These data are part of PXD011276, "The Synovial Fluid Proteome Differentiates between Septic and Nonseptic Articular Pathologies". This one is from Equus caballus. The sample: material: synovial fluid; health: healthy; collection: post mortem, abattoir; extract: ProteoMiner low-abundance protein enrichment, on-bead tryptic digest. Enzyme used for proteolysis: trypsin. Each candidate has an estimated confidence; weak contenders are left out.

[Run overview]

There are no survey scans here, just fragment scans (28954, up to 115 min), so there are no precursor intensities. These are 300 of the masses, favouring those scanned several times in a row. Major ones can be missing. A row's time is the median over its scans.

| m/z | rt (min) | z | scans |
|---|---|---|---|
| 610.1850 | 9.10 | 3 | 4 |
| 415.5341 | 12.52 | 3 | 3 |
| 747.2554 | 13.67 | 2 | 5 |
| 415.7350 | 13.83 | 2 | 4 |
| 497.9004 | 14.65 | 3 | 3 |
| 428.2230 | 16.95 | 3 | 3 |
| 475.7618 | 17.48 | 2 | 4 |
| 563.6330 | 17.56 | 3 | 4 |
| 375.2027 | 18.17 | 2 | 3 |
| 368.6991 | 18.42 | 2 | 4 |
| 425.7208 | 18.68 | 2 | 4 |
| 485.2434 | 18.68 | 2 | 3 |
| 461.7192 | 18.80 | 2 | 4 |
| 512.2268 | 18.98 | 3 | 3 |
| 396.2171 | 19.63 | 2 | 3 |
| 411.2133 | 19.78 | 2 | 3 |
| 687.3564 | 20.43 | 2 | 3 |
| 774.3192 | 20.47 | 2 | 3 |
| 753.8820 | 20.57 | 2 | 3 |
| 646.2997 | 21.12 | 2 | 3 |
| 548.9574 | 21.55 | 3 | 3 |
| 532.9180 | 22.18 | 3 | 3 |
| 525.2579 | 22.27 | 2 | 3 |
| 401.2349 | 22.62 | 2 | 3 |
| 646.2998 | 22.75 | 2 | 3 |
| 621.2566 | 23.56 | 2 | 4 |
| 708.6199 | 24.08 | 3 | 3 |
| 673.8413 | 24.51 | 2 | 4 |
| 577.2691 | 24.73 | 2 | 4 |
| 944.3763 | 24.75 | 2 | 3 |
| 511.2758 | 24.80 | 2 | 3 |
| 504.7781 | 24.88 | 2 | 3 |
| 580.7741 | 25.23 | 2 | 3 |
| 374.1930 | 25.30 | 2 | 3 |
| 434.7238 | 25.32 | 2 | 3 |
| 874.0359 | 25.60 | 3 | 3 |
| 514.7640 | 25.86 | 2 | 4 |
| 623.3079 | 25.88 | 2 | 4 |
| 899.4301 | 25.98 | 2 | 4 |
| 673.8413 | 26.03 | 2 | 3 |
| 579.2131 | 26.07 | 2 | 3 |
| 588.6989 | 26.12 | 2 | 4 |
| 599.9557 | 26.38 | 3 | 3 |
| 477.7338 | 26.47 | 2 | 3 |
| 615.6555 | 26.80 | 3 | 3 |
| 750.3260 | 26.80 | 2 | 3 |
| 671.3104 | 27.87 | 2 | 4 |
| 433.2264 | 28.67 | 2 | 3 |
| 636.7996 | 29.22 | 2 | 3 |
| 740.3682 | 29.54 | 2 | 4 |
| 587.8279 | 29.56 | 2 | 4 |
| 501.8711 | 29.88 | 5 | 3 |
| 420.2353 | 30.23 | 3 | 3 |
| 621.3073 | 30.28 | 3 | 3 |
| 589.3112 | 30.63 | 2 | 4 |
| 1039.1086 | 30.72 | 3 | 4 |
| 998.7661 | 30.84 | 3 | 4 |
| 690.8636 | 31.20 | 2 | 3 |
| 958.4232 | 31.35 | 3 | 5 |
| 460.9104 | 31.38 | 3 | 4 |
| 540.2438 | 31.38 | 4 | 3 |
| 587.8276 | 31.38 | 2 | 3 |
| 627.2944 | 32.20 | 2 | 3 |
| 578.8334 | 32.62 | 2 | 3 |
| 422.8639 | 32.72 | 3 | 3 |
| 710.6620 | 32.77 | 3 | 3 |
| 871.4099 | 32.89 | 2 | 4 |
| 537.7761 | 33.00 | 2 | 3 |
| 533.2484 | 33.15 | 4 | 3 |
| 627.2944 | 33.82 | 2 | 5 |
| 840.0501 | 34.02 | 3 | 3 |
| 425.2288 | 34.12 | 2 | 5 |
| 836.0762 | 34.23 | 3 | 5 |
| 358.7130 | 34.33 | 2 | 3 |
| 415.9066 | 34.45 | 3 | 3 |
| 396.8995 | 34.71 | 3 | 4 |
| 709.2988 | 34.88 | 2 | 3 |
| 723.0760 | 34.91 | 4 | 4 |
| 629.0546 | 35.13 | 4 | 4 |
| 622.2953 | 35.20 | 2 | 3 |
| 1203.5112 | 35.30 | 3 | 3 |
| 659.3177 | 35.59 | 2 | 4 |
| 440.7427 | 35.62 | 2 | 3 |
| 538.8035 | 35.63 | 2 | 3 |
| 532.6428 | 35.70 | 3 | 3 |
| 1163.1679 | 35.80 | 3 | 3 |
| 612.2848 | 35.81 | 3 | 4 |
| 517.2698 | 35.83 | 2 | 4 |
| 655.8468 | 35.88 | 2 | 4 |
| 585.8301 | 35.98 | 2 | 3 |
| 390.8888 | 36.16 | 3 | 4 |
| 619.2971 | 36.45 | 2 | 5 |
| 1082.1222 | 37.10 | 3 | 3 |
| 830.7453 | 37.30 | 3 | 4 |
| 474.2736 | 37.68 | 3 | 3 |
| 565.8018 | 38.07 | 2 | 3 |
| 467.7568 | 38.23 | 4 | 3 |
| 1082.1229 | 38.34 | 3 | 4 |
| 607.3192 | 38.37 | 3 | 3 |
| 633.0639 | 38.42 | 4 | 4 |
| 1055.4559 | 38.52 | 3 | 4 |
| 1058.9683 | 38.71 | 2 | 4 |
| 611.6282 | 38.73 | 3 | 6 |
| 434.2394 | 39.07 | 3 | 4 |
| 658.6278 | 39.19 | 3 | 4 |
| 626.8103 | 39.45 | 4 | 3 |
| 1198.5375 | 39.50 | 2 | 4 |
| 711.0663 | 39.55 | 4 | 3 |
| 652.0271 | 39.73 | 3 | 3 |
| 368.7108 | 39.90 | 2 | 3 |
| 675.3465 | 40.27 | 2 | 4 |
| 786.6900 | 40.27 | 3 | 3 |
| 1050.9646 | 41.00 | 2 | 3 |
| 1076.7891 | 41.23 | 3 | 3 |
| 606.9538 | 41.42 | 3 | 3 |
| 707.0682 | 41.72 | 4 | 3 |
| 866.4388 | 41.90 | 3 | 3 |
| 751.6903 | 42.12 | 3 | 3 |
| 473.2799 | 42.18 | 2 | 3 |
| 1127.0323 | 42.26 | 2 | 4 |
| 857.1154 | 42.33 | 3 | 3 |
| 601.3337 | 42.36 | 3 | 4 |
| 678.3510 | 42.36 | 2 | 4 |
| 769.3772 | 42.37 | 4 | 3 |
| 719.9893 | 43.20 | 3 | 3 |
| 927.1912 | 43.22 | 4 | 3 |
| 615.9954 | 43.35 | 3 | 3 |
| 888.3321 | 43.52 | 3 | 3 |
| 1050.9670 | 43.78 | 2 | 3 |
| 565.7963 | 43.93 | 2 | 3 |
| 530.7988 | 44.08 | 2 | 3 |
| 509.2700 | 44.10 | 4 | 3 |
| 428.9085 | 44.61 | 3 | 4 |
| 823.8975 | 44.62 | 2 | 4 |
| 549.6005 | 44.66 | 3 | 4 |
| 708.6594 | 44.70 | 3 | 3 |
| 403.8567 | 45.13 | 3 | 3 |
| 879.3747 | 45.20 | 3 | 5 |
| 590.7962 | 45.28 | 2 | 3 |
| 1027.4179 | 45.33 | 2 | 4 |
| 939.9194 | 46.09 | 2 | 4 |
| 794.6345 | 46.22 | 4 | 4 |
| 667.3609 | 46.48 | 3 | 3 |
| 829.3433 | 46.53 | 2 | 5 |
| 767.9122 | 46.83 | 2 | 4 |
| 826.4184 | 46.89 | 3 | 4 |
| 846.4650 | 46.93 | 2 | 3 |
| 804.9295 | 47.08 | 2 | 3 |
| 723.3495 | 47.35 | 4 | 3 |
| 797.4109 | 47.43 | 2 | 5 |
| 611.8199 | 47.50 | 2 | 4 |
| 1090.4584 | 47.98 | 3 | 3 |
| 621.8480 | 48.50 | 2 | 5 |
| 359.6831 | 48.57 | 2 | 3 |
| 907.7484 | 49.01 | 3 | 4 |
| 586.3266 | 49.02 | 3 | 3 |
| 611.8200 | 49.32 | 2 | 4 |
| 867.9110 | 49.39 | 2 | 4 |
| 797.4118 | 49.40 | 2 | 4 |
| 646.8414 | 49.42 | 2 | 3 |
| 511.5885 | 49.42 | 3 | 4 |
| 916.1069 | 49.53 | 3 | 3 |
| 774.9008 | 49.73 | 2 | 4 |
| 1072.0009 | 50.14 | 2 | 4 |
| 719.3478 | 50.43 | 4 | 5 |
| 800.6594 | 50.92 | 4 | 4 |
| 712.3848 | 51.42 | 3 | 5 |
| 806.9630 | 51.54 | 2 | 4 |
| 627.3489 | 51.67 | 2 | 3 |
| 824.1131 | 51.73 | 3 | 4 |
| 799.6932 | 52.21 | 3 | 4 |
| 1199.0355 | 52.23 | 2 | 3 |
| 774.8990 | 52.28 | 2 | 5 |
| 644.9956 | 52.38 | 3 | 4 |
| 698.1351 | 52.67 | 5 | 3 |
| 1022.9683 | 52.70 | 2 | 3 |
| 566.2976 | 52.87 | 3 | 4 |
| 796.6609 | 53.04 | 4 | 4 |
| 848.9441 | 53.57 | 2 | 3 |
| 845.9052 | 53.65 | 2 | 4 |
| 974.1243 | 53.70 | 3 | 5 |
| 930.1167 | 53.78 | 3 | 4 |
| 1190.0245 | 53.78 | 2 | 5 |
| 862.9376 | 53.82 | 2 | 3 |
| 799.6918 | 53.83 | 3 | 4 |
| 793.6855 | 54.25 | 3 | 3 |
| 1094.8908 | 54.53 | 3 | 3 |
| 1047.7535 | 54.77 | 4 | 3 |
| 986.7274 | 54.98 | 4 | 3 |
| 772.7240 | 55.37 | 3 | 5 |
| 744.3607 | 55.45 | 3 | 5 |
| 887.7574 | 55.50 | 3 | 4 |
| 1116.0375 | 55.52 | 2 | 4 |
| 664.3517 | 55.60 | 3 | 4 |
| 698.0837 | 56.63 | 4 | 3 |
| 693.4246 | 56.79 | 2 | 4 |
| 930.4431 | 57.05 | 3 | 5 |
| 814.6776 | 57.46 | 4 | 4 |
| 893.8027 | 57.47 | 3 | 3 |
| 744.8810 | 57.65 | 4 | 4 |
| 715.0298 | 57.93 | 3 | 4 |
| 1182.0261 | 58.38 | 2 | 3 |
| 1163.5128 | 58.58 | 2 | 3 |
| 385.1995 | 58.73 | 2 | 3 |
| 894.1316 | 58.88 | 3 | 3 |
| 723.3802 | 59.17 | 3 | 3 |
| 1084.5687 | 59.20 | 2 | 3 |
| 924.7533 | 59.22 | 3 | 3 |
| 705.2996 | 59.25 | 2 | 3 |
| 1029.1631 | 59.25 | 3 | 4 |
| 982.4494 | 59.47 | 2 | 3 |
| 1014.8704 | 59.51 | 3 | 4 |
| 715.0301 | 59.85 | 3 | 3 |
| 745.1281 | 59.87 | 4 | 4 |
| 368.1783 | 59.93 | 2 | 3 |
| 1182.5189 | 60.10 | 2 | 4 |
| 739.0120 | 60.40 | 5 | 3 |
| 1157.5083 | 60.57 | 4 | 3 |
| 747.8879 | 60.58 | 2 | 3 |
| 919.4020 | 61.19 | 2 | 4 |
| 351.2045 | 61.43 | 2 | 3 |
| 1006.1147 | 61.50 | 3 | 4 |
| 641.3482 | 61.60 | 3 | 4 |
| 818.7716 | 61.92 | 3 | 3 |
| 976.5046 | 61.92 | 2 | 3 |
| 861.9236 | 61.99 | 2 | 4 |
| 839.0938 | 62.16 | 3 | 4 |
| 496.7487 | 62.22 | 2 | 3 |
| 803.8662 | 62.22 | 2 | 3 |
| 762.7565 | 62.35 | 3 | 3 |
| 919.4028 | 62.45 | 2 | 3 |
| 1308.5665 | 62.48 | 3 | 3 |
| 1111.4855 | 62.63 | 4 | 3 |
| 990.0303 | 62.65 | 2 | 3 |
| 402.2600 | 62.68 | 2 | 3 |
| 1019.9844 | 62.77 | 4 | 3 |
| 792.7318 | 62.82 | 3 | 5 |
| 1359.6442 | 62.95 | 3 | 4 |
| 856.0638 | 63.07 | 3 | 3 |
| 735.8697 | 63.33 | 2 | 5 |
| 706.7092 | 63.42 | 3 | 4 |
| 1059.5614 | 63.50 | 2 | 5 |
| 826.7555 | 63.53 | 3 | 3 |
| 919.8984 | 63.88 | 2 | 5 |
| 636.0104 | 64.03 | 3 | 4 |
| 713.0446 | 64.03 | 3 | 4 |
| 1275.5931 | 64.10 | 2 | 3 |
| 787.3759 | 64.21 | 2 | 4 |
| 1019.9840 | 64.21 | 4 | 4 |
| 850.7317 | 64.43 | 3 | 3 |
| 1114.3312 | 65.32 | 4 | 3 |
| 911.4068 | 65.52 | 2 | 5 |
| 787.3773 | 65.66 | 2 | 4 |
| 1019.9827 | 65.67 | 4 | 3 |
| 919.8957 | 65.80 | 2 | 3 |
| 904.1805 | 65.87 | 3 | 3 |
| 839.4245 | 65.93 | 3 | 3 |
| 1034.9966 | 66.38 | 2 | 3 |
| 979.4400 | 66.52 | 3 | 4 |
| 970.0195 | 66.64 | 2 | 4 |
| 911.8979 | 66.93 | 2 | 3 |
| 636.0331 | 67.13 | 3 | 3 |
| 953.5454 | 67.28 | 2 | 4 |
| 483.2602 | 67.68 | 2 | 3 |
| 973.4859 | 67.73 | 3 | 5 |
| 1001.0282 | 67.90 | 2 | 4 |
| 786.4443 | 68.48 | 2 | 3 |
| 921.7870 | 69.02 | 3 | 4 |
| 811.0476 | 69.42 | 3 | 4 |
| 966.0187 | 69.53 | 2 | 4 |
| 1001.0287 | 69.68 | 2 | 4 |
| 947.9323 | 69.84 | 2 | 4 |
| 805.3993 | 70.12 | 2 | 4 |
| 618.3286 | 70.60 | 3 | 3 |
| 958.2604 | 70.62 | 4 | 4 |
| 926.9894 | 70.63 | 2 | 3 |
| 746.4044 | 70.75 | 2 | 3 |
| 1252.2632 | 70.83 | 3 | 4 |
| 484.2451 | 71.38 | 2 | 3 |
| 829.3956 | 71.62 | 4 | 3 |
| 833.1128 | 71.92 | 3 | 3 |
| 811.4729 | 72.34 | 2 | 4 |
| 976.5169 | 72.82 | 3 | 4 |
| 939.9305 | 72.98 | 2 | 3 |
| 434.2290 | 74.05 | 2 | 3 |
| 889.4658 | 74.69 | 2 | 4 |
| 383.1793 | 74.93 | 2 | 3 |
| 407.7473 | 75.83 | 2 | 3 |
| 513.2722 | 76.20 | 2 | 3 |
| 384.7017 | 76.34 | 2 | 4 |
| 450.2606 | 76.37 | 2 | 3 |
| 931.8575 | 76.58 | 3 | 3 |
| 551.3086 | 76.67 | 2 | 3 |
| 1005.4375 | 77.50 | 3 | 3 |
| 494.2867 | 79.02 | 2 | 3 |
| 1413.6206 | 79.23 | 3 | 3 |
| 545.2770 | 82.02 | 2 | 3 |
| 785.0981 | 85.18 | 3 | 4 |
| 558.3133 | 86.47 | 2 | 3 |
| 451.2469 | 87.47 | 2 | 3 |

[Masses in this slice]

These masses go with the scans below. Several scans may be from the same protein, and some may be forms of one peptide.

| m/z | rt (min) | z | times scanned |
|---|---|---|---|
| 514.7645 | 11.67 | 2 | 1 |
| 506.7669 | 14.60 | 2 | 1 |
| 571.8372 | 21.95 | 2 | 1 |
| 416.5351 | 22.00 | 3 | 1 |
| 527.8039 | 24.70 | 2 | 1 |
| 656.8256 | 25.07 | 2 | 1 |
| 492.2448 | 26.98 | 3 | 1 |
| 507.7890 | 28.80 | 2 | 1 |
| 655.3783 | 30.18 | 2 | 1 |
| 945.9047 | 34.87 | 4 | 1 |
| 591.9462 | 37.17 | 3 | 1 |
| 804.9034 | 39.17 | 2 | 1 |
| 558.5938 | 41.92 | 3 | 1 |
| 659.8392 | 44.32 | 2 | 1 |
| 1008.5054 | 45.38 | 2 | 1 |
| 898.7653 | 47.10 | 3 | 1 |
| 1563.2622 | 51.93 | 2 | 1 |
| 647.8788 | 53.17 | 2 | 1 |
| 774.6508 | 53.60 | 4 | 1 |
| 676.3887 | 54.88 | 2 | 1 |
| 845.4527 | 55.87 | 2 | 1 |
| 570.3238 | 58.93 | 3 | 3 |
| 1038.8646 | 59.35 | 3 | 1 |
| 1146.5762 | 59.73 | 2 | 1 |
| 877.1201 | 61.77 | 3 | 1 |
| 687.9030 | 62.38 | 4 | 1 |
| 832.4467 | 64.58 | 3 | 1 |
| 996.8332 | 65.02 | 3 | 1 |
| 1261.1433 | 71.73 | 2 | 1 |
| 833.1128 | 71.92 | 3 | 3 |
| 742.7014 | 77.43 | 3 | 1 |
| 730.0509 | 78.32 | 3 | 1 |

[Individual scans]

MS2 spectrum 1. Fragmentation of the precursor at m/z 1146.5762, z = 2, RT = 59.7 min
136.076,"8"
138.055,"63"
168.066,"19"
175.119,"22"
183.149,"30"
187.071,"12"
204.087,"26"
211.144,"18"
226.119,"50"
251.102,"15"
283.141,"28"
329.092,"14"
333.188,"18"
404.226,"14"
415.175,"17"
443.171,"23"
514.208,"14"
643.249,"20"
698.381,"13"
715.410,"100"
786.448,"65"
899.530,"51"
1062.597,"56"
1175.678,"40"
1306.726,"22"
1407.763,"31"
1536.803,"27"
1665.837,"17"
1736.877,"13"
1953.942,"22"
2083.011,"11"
What it could be:
* LPQGC(+57.02)AEQ(+0.98)TMLYLAPTLAASR (very high)
From: C4a anaphylatoxin (LOC100059239, A0A9L0R7H5)
Fragment assignments:
- y1, 175.119
- y3, 333.188
- y4, 404.226
- y7, 715.410
- y8, 786.448
- y9, 899.530
- y10, 1062.597
- y11, 1175.678
- y12, 1306.726
- y13, 1407.763
- y14, 1536.803
- y15, 1665.837
- y16, 1736.877
- y18, 1953.942
- b2, 211.144
- y7-NH3, 698.381
- a2, 183.149
- internal PQ, 226.119
- internal PQG, 283.141
- internal PQGC(+57.02), 443.171
- internal PQGC(+57.02)A, 514.208
- internal PQGC(+57.02)AE, 643.249
- Imm-Y, 136.076

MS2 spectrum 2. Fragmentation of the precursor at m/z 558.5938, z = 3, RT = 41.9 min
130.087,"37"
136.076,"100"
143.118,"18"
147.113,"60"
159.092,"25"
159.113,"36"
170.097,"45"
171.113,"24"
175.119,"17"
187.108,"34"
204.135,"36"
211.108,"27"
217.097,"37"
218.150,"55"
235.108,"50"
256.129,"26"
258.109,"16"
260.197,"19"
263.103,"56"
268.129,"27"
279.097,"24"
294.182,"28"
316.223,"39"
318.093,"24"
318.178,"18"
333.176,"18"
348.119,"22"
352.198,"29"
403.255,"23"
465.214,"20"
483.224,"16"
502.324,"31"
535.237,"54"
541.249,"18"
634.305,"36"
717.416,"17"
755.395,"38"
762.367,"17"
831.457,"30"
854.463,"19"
What it could be:
* YDSVSVFNGAVSDDAK (high)
From: Procollagen C-endopeptidase enhancer (PCOLCE, F6WZ69)
Fragment assignments:
- y1, 147.113
- y2, 218.150
- y3, 333.176
- y5, 535.237
- y6, 634.305
- y8, 762.367
- b2, 279.097
- y1-NH3, 130.087
- b3-H2O, 348.119
- internal SDD, 318.093
- Imm-Y, 136.076

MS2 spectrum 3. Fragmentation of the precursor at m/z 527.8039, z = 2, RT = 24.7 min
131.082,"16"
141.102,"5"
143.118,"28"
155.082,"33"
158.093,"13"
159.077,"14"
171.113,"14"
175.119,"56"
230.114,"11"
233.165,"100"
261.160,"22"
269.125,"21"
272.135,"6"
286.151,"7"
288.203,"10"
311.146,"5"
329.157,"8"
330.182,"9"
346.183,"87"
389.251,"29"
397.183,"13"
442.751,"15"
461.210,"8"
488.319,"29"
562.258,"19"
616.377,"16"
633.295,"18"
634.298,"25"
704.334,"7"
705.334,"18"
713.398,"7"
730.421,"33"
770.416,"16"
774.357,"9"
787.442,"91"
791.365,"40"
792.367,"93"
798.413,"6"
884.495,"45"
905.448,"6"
What it could be:
* VAPGNQVTLR (very high)
From: Procollagen C-endopeptidase enhancer (PCOLCE, F6WZ69)
Fragment assignments:
- y1, 175.119
- y2, 288.203
- y3, 389.251
- y4, 488.319
- y5, 616.377
- y6, 730.421
- y7, 787.442
- y8, 884.495
- y8²⁺, 442.751
- b2, 171.113
- y1-NH3, 158.093
- y6-NH3, 713.398
- y7-NH3, 770.416
- a2, 143.118
- internal PGN, 269.125
- internal PGNQ, 397.183

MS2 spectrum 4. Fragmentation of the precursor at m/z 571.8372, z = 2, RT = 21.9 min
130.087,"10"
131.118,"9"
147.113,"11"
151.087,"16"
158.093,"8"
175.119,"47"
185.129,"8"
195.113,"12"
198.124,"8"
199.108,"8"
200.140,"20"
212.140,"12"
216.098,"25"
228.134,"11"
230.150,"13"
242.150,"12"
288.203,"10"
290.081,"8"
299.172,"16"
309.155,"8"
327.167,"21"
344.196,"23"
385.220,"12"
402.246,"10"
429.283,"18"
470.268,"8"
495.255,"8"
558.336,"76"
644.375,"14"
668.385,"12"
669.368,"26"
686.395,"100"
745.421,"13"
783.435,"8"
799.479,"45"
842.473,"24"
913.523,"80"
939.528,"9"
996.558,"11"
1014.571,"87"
What it could be:
* KTNIQGVNLR (very high)
From: C4a anaphylatoxin (LOC100059239, A0A9L0R7H5)
Fragment assignments:
- y1, 175.119
- y2, 288.203
- y3, 402.246
- y5, 558.336
- y6, 686.395
- y7, 799.479
- y8, 913.523
- y9, 1014.571
- b2, 230.150
- b3, 344.196
- y1-NH3, 158.093
- y3-NH3, 385.220
- y6-NH3, 669.368
- y9-H2O, 996.558
- b2-H2O, 212.140
- b3-NH3, 327.167
- internal NI-CO, 200.140
- internal TN, 216.098
- internal NI, 228.134
- internal IQ, 242.150
- internal IQG, 299.172

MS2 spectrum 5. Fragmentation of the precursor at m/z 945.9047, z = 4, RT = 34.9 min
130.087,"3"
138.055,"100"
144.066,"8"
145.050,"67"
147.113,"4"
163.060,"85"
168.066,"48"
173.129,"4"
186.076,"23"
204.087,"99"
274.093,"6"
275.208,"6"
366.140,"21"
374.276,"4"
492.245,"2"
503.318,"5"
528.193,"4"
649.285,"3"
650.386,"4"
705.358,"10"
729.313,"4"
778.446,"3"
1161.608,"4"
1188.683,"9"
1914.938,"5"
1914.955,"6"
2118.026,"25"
What it could be:
* FSDGLESN(+1864.63)SSIQFEVKK picked at isotope +1 (high)
From: C4a anaphylatoxin (LOC100059239, A0A9L0R7H5)
Fragment assignments:
- y1, 147.113
- y2, 275.208
- y3, 374.276
- y4, 503.318
- y5, 650.386
- y6, 778.446
- b6, 649.285
- y1-NH3, 130.087
- ox HexNAc fragment, 138.055
- ox HexNAc fragment, 144.066
- ox HexNAc-2H2O, 168.066
- ox HexNAc-H2O, 186.076
- ox HexNAc, 204.087
- ox HexHexNAc, 366.140
- ox Hex2HexNAc, 528.193
- Y0, 1914.938
- Y1, 2118.026

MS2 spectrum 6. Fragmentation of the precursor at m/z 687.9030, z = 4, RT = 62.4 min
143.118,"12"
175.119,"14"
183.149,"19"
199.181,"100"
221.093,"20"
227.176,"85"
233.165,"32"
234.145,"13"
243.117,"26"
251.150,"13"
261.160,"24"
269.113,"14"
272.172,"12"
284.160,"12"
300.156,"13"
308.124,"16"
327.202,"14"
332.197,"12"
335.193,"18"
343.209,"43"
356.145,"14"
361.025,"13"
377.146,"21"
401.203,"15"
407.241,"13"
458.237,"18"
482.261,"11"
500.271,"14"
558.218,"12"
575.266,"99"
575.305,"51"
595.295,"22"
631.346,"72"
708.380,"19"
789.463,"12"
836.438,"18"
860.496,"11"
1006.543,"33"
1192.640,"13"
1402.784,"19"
What it could be:
* LLLFAPSVVHLGVPLSVGLQLHDAPR (high)
From: C4a anaphylatoxin (LOC100059239, A0A9L0R7H5)
Fragment assignments:
- y1, 175.119
- y2, 272.172
- y3, 343.209
- y4, 458.237
- y5, 595.295
- y6, 708.380
- y7, 836.438
- y9, 1006.543
- y11, 1192.640
- y13, 1402.784
- b2, 227.176
- a2, 199.181
- internal PSV, 284.160
- internal LFA, 332.197
- internal VHLG, 407.241

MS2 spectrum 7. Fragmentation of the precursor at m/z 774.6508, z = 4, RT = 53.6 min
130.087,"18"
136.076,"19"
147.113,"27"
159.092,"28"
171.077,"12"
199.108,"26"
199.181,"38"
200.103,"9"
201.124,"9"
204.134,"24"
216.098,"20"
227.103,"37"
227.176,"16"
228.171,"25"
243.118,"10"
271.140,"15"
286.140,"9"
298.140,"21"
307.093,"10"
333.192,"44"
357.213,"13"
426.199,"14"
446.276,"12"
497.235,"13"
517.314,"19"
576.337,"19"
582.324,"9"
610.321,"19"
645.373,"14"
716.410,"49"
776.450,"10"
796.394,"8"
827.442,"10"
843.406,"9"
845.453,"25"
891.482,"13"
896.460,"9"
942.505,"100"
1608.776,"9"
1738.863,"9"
What it could be:
* VKEEEDLSLC(+57.02)AHTLILSTNPEAQALWK (high)
From: Galectin-3-binding protein (LGALS3BP, A0A3Q2I8H8)
Fragment assignments:
- y1, 147.113
- y2, 333.192
- y3, 446.276
- y4, 517.314
- y5, 645.373
- y6, 716.410
- y7, 845.453
- y8, 942.505
- b2, 228.171
- b3, 357.213
- b7, 843.406
- b15, 1738.863
- y1-NH3, 130.087
- y7-H2O, 827.442
- internal PE-CO, 199.108
- internal LI-CO, 199.181
- internal AQ, 200.103
- internal LS, 201.124
- internal TN, 216.098
- internal PE, 227.103
- internal LI, 227.176
- internal AQA, 271.140
- internal PEA, 298.140
- internal PEAQ, 426.199
- internal PEAQA, 497.235
- internal PEAQAL, 610.321
- Imm-W, 159.092

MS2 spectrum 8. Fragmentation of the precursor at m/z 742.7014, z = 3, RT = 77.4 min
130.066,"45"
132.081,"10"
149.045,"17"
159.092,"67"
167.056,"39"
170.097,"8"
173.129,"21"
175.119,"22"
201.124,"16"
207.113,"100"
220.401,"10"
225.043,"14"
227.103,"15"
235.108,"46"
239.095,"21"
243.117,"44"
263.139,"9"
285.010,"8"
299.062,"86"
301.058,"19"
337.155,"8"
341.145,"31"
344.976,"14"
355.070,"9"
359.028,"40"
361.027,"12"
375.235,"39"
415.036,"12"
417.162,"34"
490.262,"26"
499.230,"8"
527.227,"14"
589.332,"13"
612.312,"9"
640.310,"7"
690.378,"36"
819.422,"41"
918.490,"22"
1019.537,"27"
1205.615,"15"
What it could be:
* SFFPENWLWTVETVDLSR (very high)
From: C4a anaphylatoxin (LOC100059239, A0A9L0R7H5)
Fragment assignments:
- y1, 175.119
- y3, 375.235
- y4, 490.262
- y5, 589.332
- y6, 690.378
- y7, 819.422
- y8, 918.490
- y9, 1019.537
- y10, 1205.615
- b2, 235.108
- a2, 207.113
- internal TV-CO, 173.129
- internal TV, 201.124
- internal PE, 227.103
- internal PEN, 341.145
- internal PENW, 527.227
- internal PENWL, 640.310
- Imm-W, 159.092

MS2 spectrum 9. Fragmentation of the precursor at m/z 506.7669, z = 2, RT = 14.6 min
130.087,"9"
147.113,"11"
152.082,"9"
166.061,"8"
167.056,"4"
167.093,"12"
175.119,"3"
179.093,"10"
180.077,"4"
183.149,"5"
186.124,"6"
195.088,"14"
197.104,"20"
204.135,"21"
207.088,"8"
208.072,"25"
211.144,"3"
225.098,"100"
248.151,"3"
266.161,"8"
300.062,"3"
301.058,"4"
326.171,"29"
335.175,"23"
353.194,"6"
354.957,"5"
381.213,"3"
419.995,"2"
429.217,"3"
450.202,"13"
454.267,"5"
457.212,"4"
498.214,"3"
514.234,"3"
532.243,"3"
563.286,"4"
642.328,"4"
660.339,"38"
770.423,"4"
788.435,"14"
What it could be:
* SHKPLDMGK (very high)
From: C4a anaphylatoxin (LOC100059239, A0A9L0R7H5)
Fragment assignments:
- y1, 147.113
- y2, 204.135
- y3, 335.175
- y4, 450.202
- y5, 563.286
- y6, 660.339
- y7, 788.435
- b2, 225.098
- b3, 353.194
- y1-NH3, 130.087
- y2-H2O, 186.124
- y6-H2O, 642.328
- y7-H2O, 770.423
- b2-H2O, 207.088
- a2, 197.104
- internal PL-CO, 183.149
- internal PL, 211.144
- internal HK, 266.161
- internal PLD, 326.171
- internal KPLD, 454.267
- internal PLDM, 457.212
- internal PLDMG, 514.234

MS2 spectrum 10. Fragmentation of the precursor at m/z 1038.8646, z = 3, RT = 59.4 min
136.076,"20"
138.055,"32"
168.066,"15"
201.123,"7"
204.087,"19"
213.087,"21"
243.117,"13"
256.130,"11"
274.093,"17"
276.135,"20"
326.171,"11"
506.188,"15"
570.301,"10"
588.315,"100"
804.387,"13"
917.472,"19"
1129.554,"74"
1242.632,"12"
What it could be:
* KKEVYTATSIFQDDFVIPDISEPGTWK (low)
From: C4a anaphylatoxin (LOC100059239, A0A9L0R7H5), if the peptide is right
Fragment assignments:
- y5, 588.315
- y7, 804.387
- y8, 917.472
- y10, 1129.554
- y11, 1242.632
- y5-H2O, 570.301
- internal SI, 201.123
- internal PD, 213.087
- internal PGT, 256.130
- internal FQ, 276.135
- internal IPD, 326.171
- internal FQDD, 506.188
- Imm-Y, 136.076

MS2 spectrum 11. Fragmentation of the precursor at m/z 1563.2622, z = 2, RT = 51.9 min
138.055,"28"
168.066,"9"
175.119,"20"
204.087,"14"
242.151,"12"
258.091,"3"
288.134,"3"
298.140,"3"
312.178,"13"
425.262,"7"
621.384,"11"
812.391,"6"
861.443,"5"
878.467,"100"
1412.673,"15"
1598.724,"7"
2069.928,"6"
What it could be:
* LQETATWLLSQQQADGSFQDPC(+57.02)PVIHR (high)
From: C4a anaphylatoxin (LOC100059239, A0A9L0R7H5)
Fragment assignments:
- y1, 175.119
- y2, 312.178
- y3, 425.262
- y5, 621.384
- y7, 878.467
- y12, 1412.673
- b2, 242.151
- y7-NH3, 861.443
- b7-H2O, 812.391
- internal PC(+57.02), 258.091
- internal TW, 288.134

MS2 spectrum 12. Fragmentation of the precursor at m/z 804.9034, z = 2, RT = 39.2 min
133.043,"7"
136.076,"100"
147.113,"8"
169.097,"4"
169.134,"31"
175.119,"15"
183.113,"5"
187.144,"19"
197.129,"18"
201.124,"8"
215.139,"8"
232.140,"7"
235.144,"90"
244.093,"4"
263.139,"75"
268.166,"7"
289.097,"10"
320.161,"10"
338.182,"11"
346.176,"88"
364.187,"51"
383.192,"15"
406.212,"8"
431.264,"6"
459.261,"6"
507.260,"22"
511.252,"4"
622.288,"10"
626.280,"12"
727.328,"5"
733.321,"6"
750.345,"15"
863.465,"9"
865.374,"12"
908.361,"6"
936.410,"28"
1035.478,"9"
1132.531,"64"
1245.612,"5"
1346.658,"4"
What it could be:
* YVTLPVADQDTC(+57.02)VK (very high)
From: Haptoglobin (LOC100067869, F6XWM5)
Fragment assignments:
- y1, 147.113
- y3, 406.212
- y4, 507.260
- y5, 622.288
- y6, 750.345
- y7, 865.374
- y8, 936.410
- y9, 1035.478
- y10, 1132.531
- y11, 1245.612
- y12, 1346.658
- b2, 263.139
- b3, 364.187
- y6-NH3, 733.321
- b3-H2O, 346.176
- b4-H2O, 459.261
- a2, 235.144
- internal PV-CO, 169.134
- internal VT-H2O, 183.113
- internal TL-CO, 187.144
- internal PV, 197.129
- internal VT, 201.124
- internal TL, 215.139
- internal DQ, 244.093
- internal PVA, 268.166
- internal PVAD, 383.192
- internal PVADQ, 511.252
- internal PVADQD, 626.280
- Imm-C(cam), 133.043
- Imm-Y, 136.076

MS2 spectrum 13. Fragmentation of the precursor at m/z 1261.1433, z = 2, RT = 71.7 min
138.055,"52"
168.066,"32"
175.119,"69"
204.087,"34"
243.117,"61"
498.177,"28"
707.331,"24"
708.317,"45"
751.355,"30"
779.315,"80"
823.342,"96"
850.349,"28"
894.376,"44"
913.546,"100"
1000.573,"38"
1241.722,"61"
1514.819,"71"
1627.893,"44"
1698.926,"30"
What it could be:
* VTASDPLDALGSEGALSPGGLTSLLR plus an aluminium ion in place of three protons (+23.958 Da), site not determined (low)
From: C4a anaphylatoxin (LOC100059239, A0A9L0R7H5), if the peptide is right
Fragment assignments:
- y1, 175.119
- y9, 913.546
- y10, 1000.573
- y13, 1241.722
- y16, 1514.819
- y17, 1627.893
- y18, 1698.926
- b5, 498.177
- b7, 708.317
- b8, 823.342
- b9, 894.376

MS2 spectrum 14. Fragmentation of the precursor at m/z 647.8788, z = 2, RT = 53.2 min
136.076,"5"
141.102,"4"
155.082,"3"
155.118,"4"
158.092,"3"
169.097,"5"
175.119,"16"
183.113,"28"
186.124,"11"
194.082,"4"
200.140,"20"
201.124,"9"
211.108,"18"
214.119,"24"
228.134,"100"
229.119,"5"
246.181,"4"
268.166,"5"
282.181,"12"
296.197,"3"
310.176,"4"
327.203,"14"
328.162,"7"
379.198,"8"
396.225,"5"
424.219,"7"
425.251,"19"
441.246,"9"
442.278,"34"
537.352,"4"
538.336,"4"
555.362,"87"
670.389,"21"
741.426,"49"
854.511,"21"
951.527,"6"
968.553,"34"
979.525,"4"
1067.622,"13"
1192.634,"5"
What it could be:
* LNVNIADLPGLR (very high)
From: C4a anaphylatoxin (LOC100059239, A0A9L0R7H5)
Fragment assignments:
- y1, 175.119
- y4, 442.278
- y5, 555.362
- y6, 670.389
- y7, 741.426
- y8, 854.511
- y9, 968.553
- y10, 1067.622
- b2, 228.134
- b3, 327.203
- b4, 441.246
- y1-NH3, 158.092
- y4-NH3, 425.251
- y5-NH3, 538.336
- y9-NH3, 951.527
- b2-NH3, 211.108
- b3-NH3, 310.176
- b4-NH3, 424.219
- a2, 200.140
- internal PG, 155.082
- internal NV-CO, 186.124
- internal DL-CO, 201.124
- internal NV, 214.119
- internal DL, 229.119
- internal LPG, 268.166
- internal NVN, 328.162

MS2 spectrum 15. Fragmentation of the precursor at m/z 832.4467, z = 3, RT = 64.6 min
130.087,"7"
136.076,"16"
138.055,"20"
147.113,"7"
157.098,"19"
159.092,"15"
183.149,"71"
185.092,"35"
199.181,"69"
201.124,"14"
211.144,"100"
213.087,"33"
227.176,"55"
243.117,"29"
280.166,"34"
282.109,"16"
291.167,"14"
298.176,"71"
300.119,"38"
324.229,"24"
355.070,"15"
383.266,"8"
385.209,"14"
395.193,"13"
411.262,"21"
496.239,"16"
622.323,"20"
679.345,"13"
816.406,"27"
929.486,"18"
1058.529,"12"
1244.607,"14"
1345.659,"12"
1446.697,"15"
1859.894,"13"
What it could be:
* LLSPLLPDSLTTWEIH(+57.02)GMSLSK (low)
* LLSPLLPDSLTTWEIHGM(+57.02)SLSK (very low)
The fragments leave the site open.
From: C4a anaphylatoxin (LOC100059239, A0A9L0R7H5), if the peptide is right
Fragment assignments (top candidate):
- y1, 147.113
- y6, 622.323
- y7, 816.406
- y8, 929.486
- y9, 1058.529
- y10, 1244.607
- y11, 1345.659
- y12, 1446.697
- b2, 227.176
- b4, 411.262
- y1-NH3, 130.087
- a2, 199.181
- a4, 383.266
- internal LSP-H2O, 280.166
- internal PDS-H2O, 282.109
- internal LSP, 298.176
- internal PDS, 300.119
- internal PLL, 324.229
- Imm-W, 159.092

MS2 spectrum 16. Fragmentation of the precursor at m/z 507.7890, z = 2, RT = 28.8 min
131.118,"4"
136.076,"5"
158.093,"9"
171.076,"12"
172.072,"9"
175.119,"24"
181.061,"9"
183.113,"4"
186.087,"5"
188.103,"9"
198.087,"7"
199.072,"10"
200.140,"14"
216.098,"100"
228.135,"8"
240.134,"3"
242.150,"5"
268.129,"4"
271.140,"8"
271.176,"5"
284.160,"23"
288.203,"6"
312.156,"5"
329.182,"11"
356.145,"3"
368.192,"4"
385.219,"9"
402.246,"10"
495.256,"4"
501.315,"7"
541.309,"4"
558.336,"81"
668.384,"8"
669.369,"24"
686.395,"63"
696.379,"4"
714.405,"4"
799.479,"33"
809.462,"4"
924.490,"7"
Compared with scan 4, the neutral mass is about 128.10 Da lighter. Shared peaks include scan 4's y1, y2, y3, y5, y6 and y7. Moved by the same mass: that scan's b3 to 216.098 (b2 here).
What it could be:
* TNIQGVNLR (very high)
From: C4a anaphylatoxin (LOC100059239, A0A9L0R7H5)
Fragment assignments:
- y1, 175.119
- y2, 288.203
- y3, 402.246
- y4, 501.315
- y5, 558.336
- y6, 686.395
- y7, 799.479
- b2, 216.098
- b3, 329.182
- y1-NH3, 158.093
- y2-NH3, 271.176
- y3-NH3, 385.219
- y5-NH3, 541.309
- y6-NH3, 669.369
- b2-H2O, 198.087
- b2-NH3, 199.072
- b3-NH3, 312.156
- a2, 188.103
- internal QG, 186.087
- internal NI-CO, 200.140
- internal NI, 228.135
- internal IQ, 242.150
- internal GVN, 271.140

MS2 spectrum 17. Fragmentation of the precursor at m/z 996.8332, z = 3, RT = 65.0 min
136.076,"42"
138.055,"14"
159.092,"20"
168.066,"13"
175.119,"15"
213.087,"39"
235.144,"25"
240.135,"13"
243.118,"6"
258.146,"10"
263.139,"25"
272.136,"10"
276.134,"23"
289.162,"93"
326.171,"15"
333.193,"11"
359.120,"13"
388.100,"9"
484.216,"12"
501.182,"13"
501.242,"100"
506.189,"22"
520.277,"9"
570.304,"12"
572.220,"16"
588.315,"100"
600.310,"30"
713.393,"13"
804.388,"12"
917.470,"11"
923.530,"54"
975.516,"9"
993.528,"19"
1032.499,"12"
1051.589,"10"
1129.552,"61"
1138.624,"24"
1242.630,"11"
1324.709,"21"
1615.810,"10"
What it could be:
* KEVYTATSIFQDDFVIPDISEPGTWK picked at isotope +2 (high)
From: C4a anaphylatoxin (LOC100059239, A0A9L0R7H5)
Fragment assignments:
- y2, 333.193
- y5, 588.315
- y7, 804.388
- y8, 917.470
- y9, 1032.499
- y10, 1129.552
- y11, 1242.630
- b2, 258.146
- b4, 520.277
- b9, 993.528
- y5-H2O, 570.304
- b2-H2O, 240.135
- b9-H2O, 975.516
- internal IPD, 326.171
- internal QDD, 359.120
- internal FQDD, 506.189
- Imm-Y, 136.076
- Imm-W, 159.092

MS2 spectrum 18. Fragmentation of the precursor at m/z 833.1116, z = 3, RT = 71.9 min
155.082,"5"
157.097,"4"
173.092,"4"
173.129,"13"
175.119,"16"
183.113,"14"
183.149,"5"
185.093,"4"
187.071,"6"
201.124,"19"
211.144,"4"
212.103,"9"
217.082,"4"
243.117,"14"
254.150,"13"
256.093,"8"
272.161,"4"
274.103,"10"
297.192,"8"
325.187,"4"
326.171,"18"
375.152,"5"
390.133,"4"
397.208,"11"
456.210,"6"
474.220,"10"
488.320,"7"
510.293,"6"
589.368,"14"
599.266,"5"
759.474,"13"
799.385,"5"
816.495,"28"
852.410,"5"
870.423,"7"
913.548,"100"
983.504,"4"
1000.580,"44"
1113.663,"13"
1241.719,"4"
What it could be:
* VTASDPLDALGSEGALSPGGLTSLLR (very high)
From: C4a anaphylatoxin (LOC100059239, A0A9L0R7H5)
Fragment assignments:
- y1, 175.119
- y4, 488.320
- y5, 589.368
- y7, 759.474
- y8, 816.495
- y9, 913.548
- y10, 1000.580
- y11, 1113.663
- y13, 1241.719
- b2, 201.124
- b3, 272.161
- b5, 474.220
- b8, 799.385
- b9, 870.423
- b10, 983.504
- b2-H2O, 183.113
- b3-H2O, 254.150
- b5-H2O, 456.210
- b9-H2O, 852.410
- a2, 173.129
- internal PG, 155.082
- internal SP-CO, 157.097
- internal TA, 173.092
- internal PL-CO, 183.149
- internal SP, 185.093
- internal DA, 187.071
- internal PL, 211.144
- internal PGG, 212.103
- internal SE, 217.082
- internal ASD-H2O, 256.093
- internal ASD, 274.103
- internal PGGL, 325.187
- internal DPL, 326.171
- internal TASD, 375.152
- internal PLDA, 397.208
- internal PLDAL, 510.293

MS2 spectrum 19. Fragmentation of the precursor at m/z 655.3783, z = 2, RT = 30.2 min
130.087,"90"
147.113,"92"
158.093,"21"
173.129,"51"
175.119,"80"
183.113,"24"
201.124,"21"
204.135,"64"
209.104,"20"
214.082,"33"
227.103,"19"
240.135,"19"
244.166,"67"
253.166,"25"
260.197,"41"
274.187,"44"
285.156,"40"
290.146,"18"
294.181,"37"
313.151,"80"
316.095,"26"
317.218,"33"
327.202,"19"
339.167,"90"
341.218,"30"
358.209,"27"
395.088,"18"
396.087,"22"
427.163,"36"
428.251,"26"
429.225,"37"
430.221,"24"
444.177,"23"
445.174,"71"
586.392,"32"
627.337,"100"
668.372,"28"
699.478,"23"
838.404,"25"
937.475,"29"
What it could be:
* VTGESHIGGVLLK (very high)
From: FERM domain containing kindlin 3 (FERMT3, A0A5F5PTW4)
Fragment assignments:
- y1, 147.113
- y2, 260.197
- y6, 586.392
- y7, 699.478
- b2, 201.124
- b9, 838.404
- b10, 937.475
- y1-NH3, 130.087
- b2-H2O, 183.113
- b3-H2O, 240.135
- a2, 173.129
- internal IGGV, 327.202

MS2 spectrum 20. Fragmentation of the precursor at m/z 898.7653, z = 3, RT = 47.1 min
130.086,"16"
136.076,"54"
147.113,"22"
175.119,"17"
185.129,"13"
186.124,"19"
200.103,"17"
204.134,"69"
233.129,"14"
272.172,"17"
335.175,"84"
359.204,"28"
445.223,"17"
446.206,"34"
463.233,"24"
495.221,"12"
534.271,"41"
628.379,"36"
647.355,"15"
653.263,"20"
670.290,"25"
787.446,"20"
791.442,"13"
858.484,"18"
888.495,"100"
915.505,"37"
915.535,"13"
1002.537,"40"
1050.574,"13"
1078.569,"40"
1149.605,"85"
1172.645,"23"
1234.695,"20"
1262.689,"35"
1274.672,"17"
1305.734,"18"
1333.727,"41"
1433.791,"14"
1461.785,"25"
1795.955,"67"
What it could be:
* AGGGGAGNQPQGPDASAEGLNPYGLVSPR (high)
From: FERM domain containing kindlin 3 (FERMT3, A0A5F5PTW4)
Fragment assignments:
- y1, 175.119
- y2, 272.172
- y3, 359.204
- y6, 628.379
- y7, 791.442
- y8, 888.495
- y9, 1002.537
- y11, 1172.645
- b9, 670.290
- b9-NH3, 653.263
- internal PQGPD, 495.221
- Imm-Y, 136.076
Looks chimeric with: RPYSVAIAGYALAQMGK [z=2] - y1 147.113, y2 204.134, y3 335.175, y4 463.233, y5 534.271, y6 647.355, b7 787.446, b8 858.484, b9 915.505, b10 1078.569, b11 1149.605, b12 1262.689, b13 1333.727, b14 1461.785

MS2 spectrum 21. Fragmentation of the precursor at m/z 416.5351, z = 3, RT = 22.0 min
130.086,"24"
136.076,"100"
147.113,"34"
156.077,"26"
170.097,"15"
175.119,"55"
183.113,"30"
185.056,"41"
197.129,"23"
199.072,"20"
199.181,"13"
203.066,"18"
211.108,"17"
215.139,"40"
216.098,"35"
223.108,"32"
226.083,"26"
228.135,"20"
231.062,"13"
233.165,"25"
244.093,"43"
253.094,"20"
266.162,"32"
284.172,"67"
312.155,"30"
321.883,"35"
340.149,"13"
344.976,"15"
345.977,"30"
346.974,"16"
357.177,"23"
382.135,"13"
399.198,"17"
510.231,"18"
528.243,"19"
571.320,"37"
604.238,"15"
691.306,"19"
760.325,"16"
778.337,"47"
What it could be:
* LNEISYEDHK (very high)
From: Complement factor B (CFB, A0A3Q2IDD2)
Fragment assignments:
- y1, 147.113
- y2, 284.172
- y3, 399.198
- y4, 528.243
- y5, 691.306
- y6, 778.337
- b2, 228.135
- b3, 357.177
- y1-NH3, 130.086
- y2-H2O, 266.162
- y4-H2O, 510.231
- y6-H2O, 760.325
- b2-NH3, 211.108
- b3-NH3, 340.149
- internal EDH, 382.135
- Imm-Y, 136.076

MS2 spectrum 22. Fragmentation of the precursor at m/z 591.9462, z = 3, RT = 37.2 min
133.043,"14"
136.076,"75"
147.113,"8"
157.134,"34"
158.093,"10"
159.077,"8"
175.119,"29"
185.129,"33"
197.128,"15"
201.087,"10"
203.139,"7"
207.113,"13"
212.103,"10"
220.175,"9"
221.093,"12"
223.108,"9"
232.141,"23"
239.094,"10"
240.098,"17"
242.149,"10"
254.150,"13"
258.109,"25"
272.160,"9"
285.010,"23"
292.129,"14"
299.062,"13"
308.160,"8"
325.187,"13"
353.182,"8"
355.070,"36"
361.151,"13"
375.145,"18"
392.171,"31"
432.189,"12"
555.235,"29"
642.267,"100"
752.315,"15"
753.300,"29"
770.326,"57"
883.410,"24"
What it could be:
* LASAYGAEQLQSYC(+57.02)GR (very high)
From: Galectin-3-binding protein (LGALS3BP, A0A3Q2I8H8)
Fragment assignments:
- y1, 175.119
- y2, 232.141
- y3, 392.171
- y4, 555.235
- y5, 642.267
- y6, 770.326
- y7, 883.410
- b2, 185.129
- b3, 272.160
- y1-NH3, 158.093
- y3-NH3, 375.145
- y6-H2O, 752.315
- y6-NH3, 753.300
- b3-H2O, 254.150
- b4-H2O, 325.187
- a2, 157.134
- internal AS, 159.077
- internal AE, 201.087
- internal YG, 221.093
- internal EQ-H2O, 240.098
- internal QL, 242.149
- internal EQ, 258.109
- internal AYG, 292.129
- Imm-C(cam), 133.043
- Imm-Y, 136.076

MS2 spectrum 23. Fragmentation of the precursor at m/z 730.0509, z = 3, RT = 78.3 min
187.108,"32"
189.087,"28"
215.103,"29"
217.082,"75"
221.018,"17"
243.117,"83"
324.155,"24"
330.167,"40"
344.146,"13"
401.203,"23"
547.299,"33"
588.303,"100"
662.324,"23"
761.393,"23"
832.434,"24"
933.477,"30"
What it could be:
* SELAMPSELALLTAVDVWSR (high)
From: Galectin-3-binding protein (LGALS3BP, A0A3Q2I8H8)
Fragment assignments:
- y4, 547.299
- y5, 662.324
- y6, 761.393
- y7, 832.434
- y8, 933.477
- b2, 217.082
- b3, 330.167
- b4, 401.203
- a2, 189.087
- internal VD-CO, 187.108
- internal VD, 215.103

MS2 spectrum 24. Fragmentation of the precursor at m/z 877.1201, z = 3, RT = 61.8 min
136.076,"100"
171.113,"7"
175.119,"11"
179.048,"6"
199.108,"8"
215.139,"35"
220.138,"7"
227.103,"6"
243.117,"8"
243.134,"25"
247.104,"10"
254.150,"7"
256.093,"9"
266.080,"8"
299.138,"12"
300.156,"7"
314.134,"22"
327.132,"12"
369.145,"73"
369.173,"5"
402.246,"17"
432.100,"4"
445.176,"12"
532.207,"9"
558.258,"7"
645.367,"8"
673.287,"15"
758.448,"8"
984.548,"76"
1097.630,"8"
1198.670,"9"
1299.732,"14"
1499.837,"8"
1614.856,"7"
What it could be:
* LEGSAPTDMLDSLTTIPELKDNLR (very high)
From: FERM domain containing kindlin 3 (FERMT3, A0A5F5PTW4)
Fragment assignments:
- y1, 175.119
- y3, 402.246
- y5, 645.367
- y6, 758.448
- y8, 984.548
- y9, 1097.630
- y10, 1198.670
- y11, 1299.732
- y13, 1499.837
- y14, 1614.856
- b2, 243.134
- b3, 300.156
- b4-H2O, 369.173
- a2, 215.139
- internal PT-CO, 171.113
- internal PT, 199.108
- internal PE, 227.103
- internal PTD, 314.134
- internal PTDM, 445.176
- internal PTDML, 558.258
- internal PTDMLD, 673.287

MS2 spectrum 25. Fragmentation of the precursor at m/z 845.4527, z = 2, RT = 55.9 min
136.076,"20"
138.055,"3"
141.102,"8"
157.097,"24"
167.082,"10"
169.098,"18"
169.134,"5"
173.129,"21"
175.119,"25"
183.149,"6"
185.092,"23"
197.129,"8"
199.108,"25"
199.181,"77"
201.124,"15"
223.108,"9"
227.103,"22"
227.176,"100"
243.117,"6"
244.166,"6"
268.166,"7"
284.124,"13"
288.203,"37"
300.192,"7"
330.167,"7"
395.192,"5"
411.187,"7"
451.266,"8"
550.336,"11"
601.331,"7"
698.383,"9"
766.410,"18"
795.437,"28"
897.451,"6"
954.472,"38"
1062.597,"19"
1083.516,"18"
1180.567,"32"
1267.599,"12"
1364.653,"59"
What it could be:
* LLVPSPEGMSEVYLR (very high)
From: FERM domain containing kindlin 3 (FERMT3, A0A5F5PTW4)
Fragment assignments:
- y1, 175.119
- y2, 288.203
- y3, 451.266
- y4, 550.336
- y6, 766.410
- y7, 897.451
- y8, 954.472
- y9, 1083.516
- y10, 1180.567
- y11, 1267.599
- y12, 1364.653
- b2, 227.176
- a2, 199.181
- internal PS-CO, 157.097
- internal PS-H2O, 167.082
- internal VP-CO, 169.134
- internal PS, 185.092
- internal VP, 197.129
- internal PE-CO, 199.108
- internal PE, 227.103
- internal PEG, 284.124
- internal PSPE, 411.187
- Imm-Y, 136.076

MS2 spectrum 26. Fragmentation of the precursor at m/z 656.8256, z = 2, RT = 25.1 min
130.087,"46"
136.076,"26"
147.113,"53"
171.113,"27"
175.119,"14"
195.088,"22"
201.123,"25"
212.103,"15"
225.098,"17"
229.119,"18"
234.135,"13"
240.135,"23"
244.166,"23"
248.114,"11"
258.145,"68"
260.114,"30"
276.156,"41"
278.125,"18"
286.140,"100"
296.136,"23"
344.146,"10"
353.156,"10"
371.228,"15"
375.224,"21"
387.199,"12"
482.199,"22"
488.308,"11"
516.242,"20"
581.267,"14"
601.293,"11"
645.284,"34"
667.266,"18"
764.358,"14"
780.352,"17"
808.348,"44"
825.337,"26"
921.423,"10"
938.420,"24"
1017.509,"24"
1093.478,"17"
What it could be:
* ASHGEVEDLVEK (very high)
From: Galectin-3-binding protein (LGALS3BP, A0A3Q2I8H8)
Fragment assignments:
- y1, 147.113
- y2, 276.156
- y3, 375.224
- y4, 488.308
- y9, 1017.509
- b3, 296.136
- b4, 353.156
- b5, 482.199
- b6, 581.267
- b8, 825.337
- b9, 938.420
- y1-NH3, 130.087
- y2-H2O, 258.145
- b3-H2O, 278.125
- internal HG, 195.088
- internal EV-CO, 201.123
- internal SH, 225.098
- internal EV, 229.119
- internal GEV, 286.140
- internal VED, 344.146

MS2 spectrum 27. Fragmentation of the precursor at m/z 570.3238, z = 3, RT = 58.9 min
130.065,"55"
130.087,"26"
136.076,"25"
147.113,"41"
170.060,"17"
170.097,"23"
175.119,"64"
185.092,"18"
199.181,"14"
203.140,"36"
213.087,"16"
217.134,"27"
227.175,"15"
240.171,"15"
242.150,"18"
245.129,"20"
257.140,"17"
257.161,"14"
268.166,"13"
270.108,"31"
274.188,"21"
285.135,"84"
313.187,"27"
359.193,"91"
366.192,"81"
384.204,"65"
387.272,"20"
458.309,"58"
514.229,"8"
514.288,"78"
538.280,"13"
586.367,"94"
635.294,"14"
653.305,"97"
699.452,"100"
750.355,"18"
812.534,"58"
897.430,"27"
What it could be:
* HFVPGDPFLLQALVR (very high)
From: C4a anaphylatoxin (LOC100059239, A0A9L0R7H5)
Fragment assignments:
- y1, 175.119
- y2, 274.188
- y3, 387.272
- y4, 458.309
- y5, 586.367
- y6, 699.452
- y7, 812.534
- b2, 285.135
- b3, 384.204
- b5, 538.280
- b6, 653.305
- b7, 750.355
- b8, 897.430
- y2-NH3, 257.161
- b3-H2O, 366.192
- b6-H2O, 635.294
- a2, 257.140
- internal DP-CO, 185.092
- internal LL-CO, 199.181
- internal DP, 213.087
- internal PF-CO, 217.134
- internal LL, 227.175
- internal LQ, 242.150
- internal PF, 245.129
- internal PGD, 270.108
- internal LQA, 313.187
- internal PGDPF, 514.229

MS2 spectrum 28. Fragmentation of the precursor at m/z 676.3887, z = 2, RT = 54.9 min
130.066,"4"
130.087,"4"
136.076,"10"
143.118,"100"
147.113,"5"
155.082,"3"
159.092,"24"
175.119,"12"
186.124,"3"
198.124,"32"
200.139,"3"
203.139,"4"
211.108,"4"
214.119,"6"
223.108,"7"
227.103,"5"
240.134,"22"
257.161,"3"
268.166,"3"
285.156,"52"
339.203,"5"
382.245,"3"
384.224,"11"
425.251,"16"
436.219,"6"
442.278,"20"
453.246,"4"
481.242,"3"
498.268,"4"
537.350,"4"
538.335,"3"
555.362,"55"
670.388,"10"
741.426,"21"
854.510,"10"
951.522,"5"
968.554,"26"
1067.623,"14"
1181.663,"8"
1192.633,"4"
Against scan 14, the neutral mass is about 57.02 Da heavier. Recurring here: that scan's y1, y4, y5, y6, y7, y8, y9 and y10. Shifted by that mass: scan 14's b2 to 285.156, b3 to 384.224, b4 to 498.268.
What it could be:
* (+57.02)-LNVNIADLPGLR (high)
From: C4a anaphylatoxin (LOC100059239, A0A9L0R7H5)
Fragment assignments:
- y1, 175.119
- y4, 442.278
- y5, 555.362
- y6, 670.388
- y7, 741.426
- y8, 854.510
- y9, 968.554
- y10, 1067.623
- y11, 1181.663
- b2, 285.156
- b3, 384.224
- b4, 498.268
- y4-NH3, 425.251
- y5-NH3, 538.335
- y9-NH3, 951.522
- b4-NH3, 481.242
- a1, 143.118
- a2, 257.161
- internal PG, 155.082
- internal NV-CO, 186.124
- internal NV, 214.119
- internal LPG, 268.166

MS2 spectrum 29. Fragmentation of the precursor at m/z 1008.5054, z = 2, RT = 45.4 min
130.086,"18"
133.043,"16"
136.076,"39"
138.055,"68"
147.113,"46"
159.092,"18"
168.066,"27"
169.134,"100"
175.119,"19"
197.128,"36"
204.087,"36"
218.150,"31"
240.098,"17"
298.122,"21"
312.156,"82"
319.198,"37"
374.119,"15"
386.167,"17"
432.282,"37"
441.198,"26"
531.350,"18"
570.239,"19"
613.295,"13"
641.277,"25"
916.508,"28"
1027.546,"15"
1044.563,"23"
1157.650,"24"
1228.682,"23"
What it could be:
* MSPVDEEALQEQQVLTAK (very high)
From: Angiotensinogen (AGT, F6W4R2)
Fragment assignments:
- y1, 147.113
- y2, 218.150
- y3, 319.198
- y4, 432.282
- y5, 531.350
- y8, 916.508
- y9, 1044.563
- y10, 1157.650
- y11, 1228.682
- y1-NH3, 130.086
- y9-NH3, 1027.546
- b3-H2O, 298.122
- internal PVD, 312.156
- internal DEE, 374.119
- internal QEQ, 386.167
- internal PVDE, 441.198
- internal PVDEE, 570.239
- internal PVDEEA, 641.277

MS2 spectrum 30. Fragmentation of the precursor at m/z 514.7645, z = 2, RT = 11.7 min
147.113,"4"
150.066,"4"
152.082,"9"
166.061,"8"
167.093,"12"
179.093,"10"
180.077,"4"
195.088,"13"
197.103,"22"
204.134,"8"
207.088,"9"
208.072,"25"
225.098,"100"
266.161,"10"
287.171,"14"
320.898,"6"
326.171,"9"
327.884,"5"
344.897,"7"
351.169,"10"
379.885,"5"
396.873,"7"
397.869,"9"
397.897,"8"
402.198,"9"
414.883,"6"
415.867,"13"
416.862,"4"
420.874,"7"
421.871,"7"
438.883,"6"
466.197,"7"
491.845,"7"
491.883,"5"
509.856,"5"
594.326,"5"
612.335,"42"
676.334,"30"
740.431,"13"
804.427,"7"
Against scan 9, this peptide measures about 16.00 Da heavier. The peaks in common include scan 9's b2, y1 and y2. Moved by the same mass: scan 9's y3 to 351.169, y4 to 466.197, y6 to 676.334, y7 to 804.427.
What it could be:
* SHKPLDM(+15.99)GK (very high)
From: C4a anaphylatoxin (LOC100059239, A0A9L0R7H5)
Fragment assignments:
- y1, 147.113
- y2, 204.134
- y3, 351.169
- y4, 466.197
- y6, 676.334
- y7, 804.427
- b2, 225.098
- y3-CH4SO, 287.171
- y4-CH4SO, 402.198
- y6-CH4SO, 612.335
- y7-CH4SO, 740.431
- b2-H2O, 207.088
- a2, 197.103
- internal HK, 266.161
- internal PLD, 326.171

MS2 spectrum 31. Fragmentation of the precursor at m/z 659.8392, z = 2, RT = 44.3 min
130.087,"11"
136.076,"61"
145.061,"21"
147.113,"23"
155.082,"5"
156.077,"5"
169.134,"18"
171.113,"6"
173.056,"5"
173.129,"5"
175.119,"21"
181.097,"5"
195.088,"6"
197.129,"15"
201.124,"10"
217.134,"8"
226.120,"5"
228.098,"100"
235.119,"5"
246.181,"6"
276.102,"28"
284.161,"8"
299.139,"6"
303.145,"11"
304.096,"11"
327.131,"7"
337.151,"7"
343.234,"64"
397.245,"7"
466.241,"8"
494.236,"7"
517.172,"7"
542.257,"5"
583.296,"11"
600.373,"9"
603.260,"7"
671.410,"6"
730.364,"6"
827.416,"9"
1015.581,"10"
What it could be:
* (+57.02)-DMSGSLASGIPVK (high)
From: C4a anaphylatoxin (LOC100059239, A0A9L0R7H5)
Fragment assignments:
- y1, 147.113
- y2, 246.181
- y3, 343.234
- y6, 600.373
- y7, 671.410
- y11, 1015.581
- b1, 173.056
- b2, 304.096
- y1-NH3, 130.087
- b5-H2O, 517.172
- a1, 145.061
- a2, 276.102

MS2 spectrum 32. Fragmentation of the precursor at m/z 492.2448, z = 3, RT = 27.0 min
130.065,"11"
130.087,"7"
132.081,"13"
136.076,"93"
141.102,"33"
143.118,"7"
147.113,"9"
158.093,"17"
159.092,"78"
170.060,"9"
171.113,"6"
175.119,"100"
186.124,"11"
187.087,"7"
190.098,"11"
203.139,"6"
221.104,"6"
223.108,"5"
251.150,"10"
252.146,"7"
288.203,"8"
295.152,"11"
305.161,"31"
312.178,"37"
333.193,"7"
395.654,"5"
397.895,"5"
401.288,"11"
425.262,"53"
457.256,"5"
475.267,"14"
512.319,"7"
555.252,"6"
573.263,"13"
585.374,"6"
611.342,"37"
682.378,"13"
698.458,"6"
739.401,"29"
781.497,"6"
What it could be:
* (+57.02)-KQDGSYGAWLHR (high)
From: C4a anaphylatoxin (LOC100059239, A0A9L0R7H5)
Fragment assignments:
- y1, 175.119
- y2, 312.178
- y3, 425.262
- y4, 611.342
- y5, 682.378
- y6, 739.401
- b1, 186.124
- b5, 573.263
- y1-NH3, 158.093
- y2-NH3, 295.152
- b5-H2O, 555.252
- internal LH, 251.150
- Imm-Y, 136.076
- Imm-W, 159.092

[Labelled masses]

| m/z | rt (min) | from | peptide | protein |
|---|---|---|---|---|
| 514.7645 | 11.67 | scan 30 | SHKPLDM(+15.99)GK | C4a anaphylatoxin (A0A9L0R7H5) |
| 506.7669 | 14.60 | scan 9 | SHKPLDMGK | C4a anaphylatoxin (A0A9L0R7H5) |
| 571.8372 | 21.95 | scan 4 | KTNIQGVNLR | C4a anaphylatoxin (A0A9L0R7H5) |
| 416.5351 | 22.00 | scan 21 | LNEISYEDHK | CFB |
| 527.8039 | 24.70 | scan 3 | VAPGNQVTLR | PCOLCE |
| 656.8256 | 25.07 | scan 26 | ASHGEVEDLVEK | LGALS3BP |
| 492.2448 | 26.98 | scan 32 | (+57.02)-KQDGSYGAWLHR | C4a anaphylatoxin (A0A9L0R7H5) |
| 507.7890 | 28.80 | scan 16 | TNIQGVNLR | C4a anaphylatoxin (A0A9L0R7H5) |
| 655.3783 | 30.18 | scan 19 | VTGESHIGGVLLK | FERMT3 |
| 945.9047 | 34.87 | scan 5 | FSDGLESN(+1864.63)SSIQFEVKK picked at isotope +1 | C4a anaphylatoxin (A0A9L0R7H5) |
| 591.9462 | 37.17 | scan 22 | LASAYGAEQLQSYC(+57.02)GR | LGALS3BP |
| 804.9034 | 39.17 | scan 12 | YVTLPVADQDTC(+57.02)VK | Haptoglobin (F6XWM5) |
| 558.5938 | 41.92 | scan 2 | YDSVSVFNGAVSDDAK | PCOLCE |
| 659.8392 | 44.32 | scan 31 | (+57.02)-DMSGSLASGIPVK | C4a anaphylatoxin (A0A9L0R7H5) |
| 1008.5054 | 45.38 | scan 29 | MSPVDEEALQEQQVLTAK | AGT |
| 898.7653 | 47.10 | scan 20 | AGGGGAGNQPQGPDASAEGLNPYGLVSPR | FERMT3 |
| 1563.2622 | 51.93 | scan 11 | LQETATWLLSQQQADGSFQDPC(+57.02)PVIHR | C4a anaphylatoxin (A0A9L0R7H5) |
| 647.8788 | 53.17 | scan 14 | LNVNIADLPGLR | C4a anaphylatoxin (A0A9L0R7H5) |
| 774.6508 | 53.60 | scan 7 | VKEEEDLSLC(+57.02)AHTLILSTNPEAQALWK | LGALS3BP |
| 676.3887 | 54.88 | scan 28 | (+57.02)-LNVNIADLPGLR | C4a anaphylatoxin (A0A9L0R7H5) |
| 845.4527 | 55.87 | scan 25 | LLVPSPEGMSEVYLR | FERMT3 |
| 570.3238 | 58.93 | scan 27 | HFVPGDPFLLQALVR | C4a anaphylatoxin (A0A9L0R7H5) |
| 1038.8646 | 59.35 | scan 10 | KKEVYTATSIFQDDFVIPDISEPGTWK (uncertain) | C4a anaphylatoxin (A0A9L0R7H5), if the peptide is right |
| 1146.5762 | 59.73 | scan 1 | LPQGC(+57.02)AEQ(+0.98)TMLYLAPTLAASR | C4a anaphylatoxin (A0A9L0R7H5) |
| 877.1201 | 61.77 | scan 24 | LEGSAPTDMLDSLTTIPELKDNLR | FERMT3 |
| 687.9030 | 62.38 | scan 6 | LLLFAPSVVHLGVPLSVGLQLHDAPR | C4a anaphylatoxin (A0A9L0R7H5) |
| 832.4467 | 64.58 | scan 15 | LLSPLLPDSLTTWEIH(+57.02)GMSLSK (only a guess) | C4a anaphylatoxin (A0A9L0R7H5), if the peptide is right |
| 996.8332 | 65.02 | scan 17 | KEVYTATSIFQDDFVIPDISEPGTWK picked at isotope +2 | C4a anaphylatoxin (A0A9L0R7H5) |
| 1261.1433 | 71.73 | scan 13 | VTASDPLDALGSEGALSPGGLTSLLR + an aluminium ion in place of three protons (+23.958 Da) (site open) (only a guess) | C4a anaphylatoxin (A0A9L0R7H5), if the peptide is right |
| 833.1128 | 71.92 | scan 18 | VTASDPLDALGSEGALSPGGLTSLLR | C4a anaphylatoxin (A0A9L0R7H5) |
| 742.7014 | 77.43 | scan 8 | SFFPENWLWTVETVDLSR | C4a anaphylatoxin (A0A9L0R7H5) |
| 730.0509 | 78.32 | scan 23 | SELAMPSELALLTAVDVWSR | LGALS3BP |

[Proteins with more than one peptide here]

- Scans 1, 4, 5, 6, 8, 9, 11, 14, 16, 17, 18, 27, 28, 30, 31 and 32: 14 peptides of C4a anaphylatoxin (LOC100059239, A0A9L0R7H5). These scans cover residues 23-48, 124-133, 189-214, 219-235, 326-337, 377-404, 615-623, 776-793, 980-1026, 1061-1072 and 1100-1126 of its 1744 residues. Scans 10, 13 and 15 may belong here too.
- Scans 2 and 3: 2 peptides of Procollagen C-endopeptidase enhancer (PCOLCE, F6WZ69). These scans cover residues 157-166 and 251-266 of its 495 residues.
- Scans 7, 22, 23 and 26: 4 peptides of Galectin-3-binding protein (LGALS3BP, A0A3Q2I8H8). These scans cover residues 161-187, 230-245, 311-330 and 334-345 of its 567 residues.
- Scans 19, 20, 24 and 25: 4 peptides of FERM domain containing kindlin 3 (FERMT3, A0A5F5PTW4). These scans cover residues 36-48, 334-357, 420-434 and 478-506 of its 663 residues.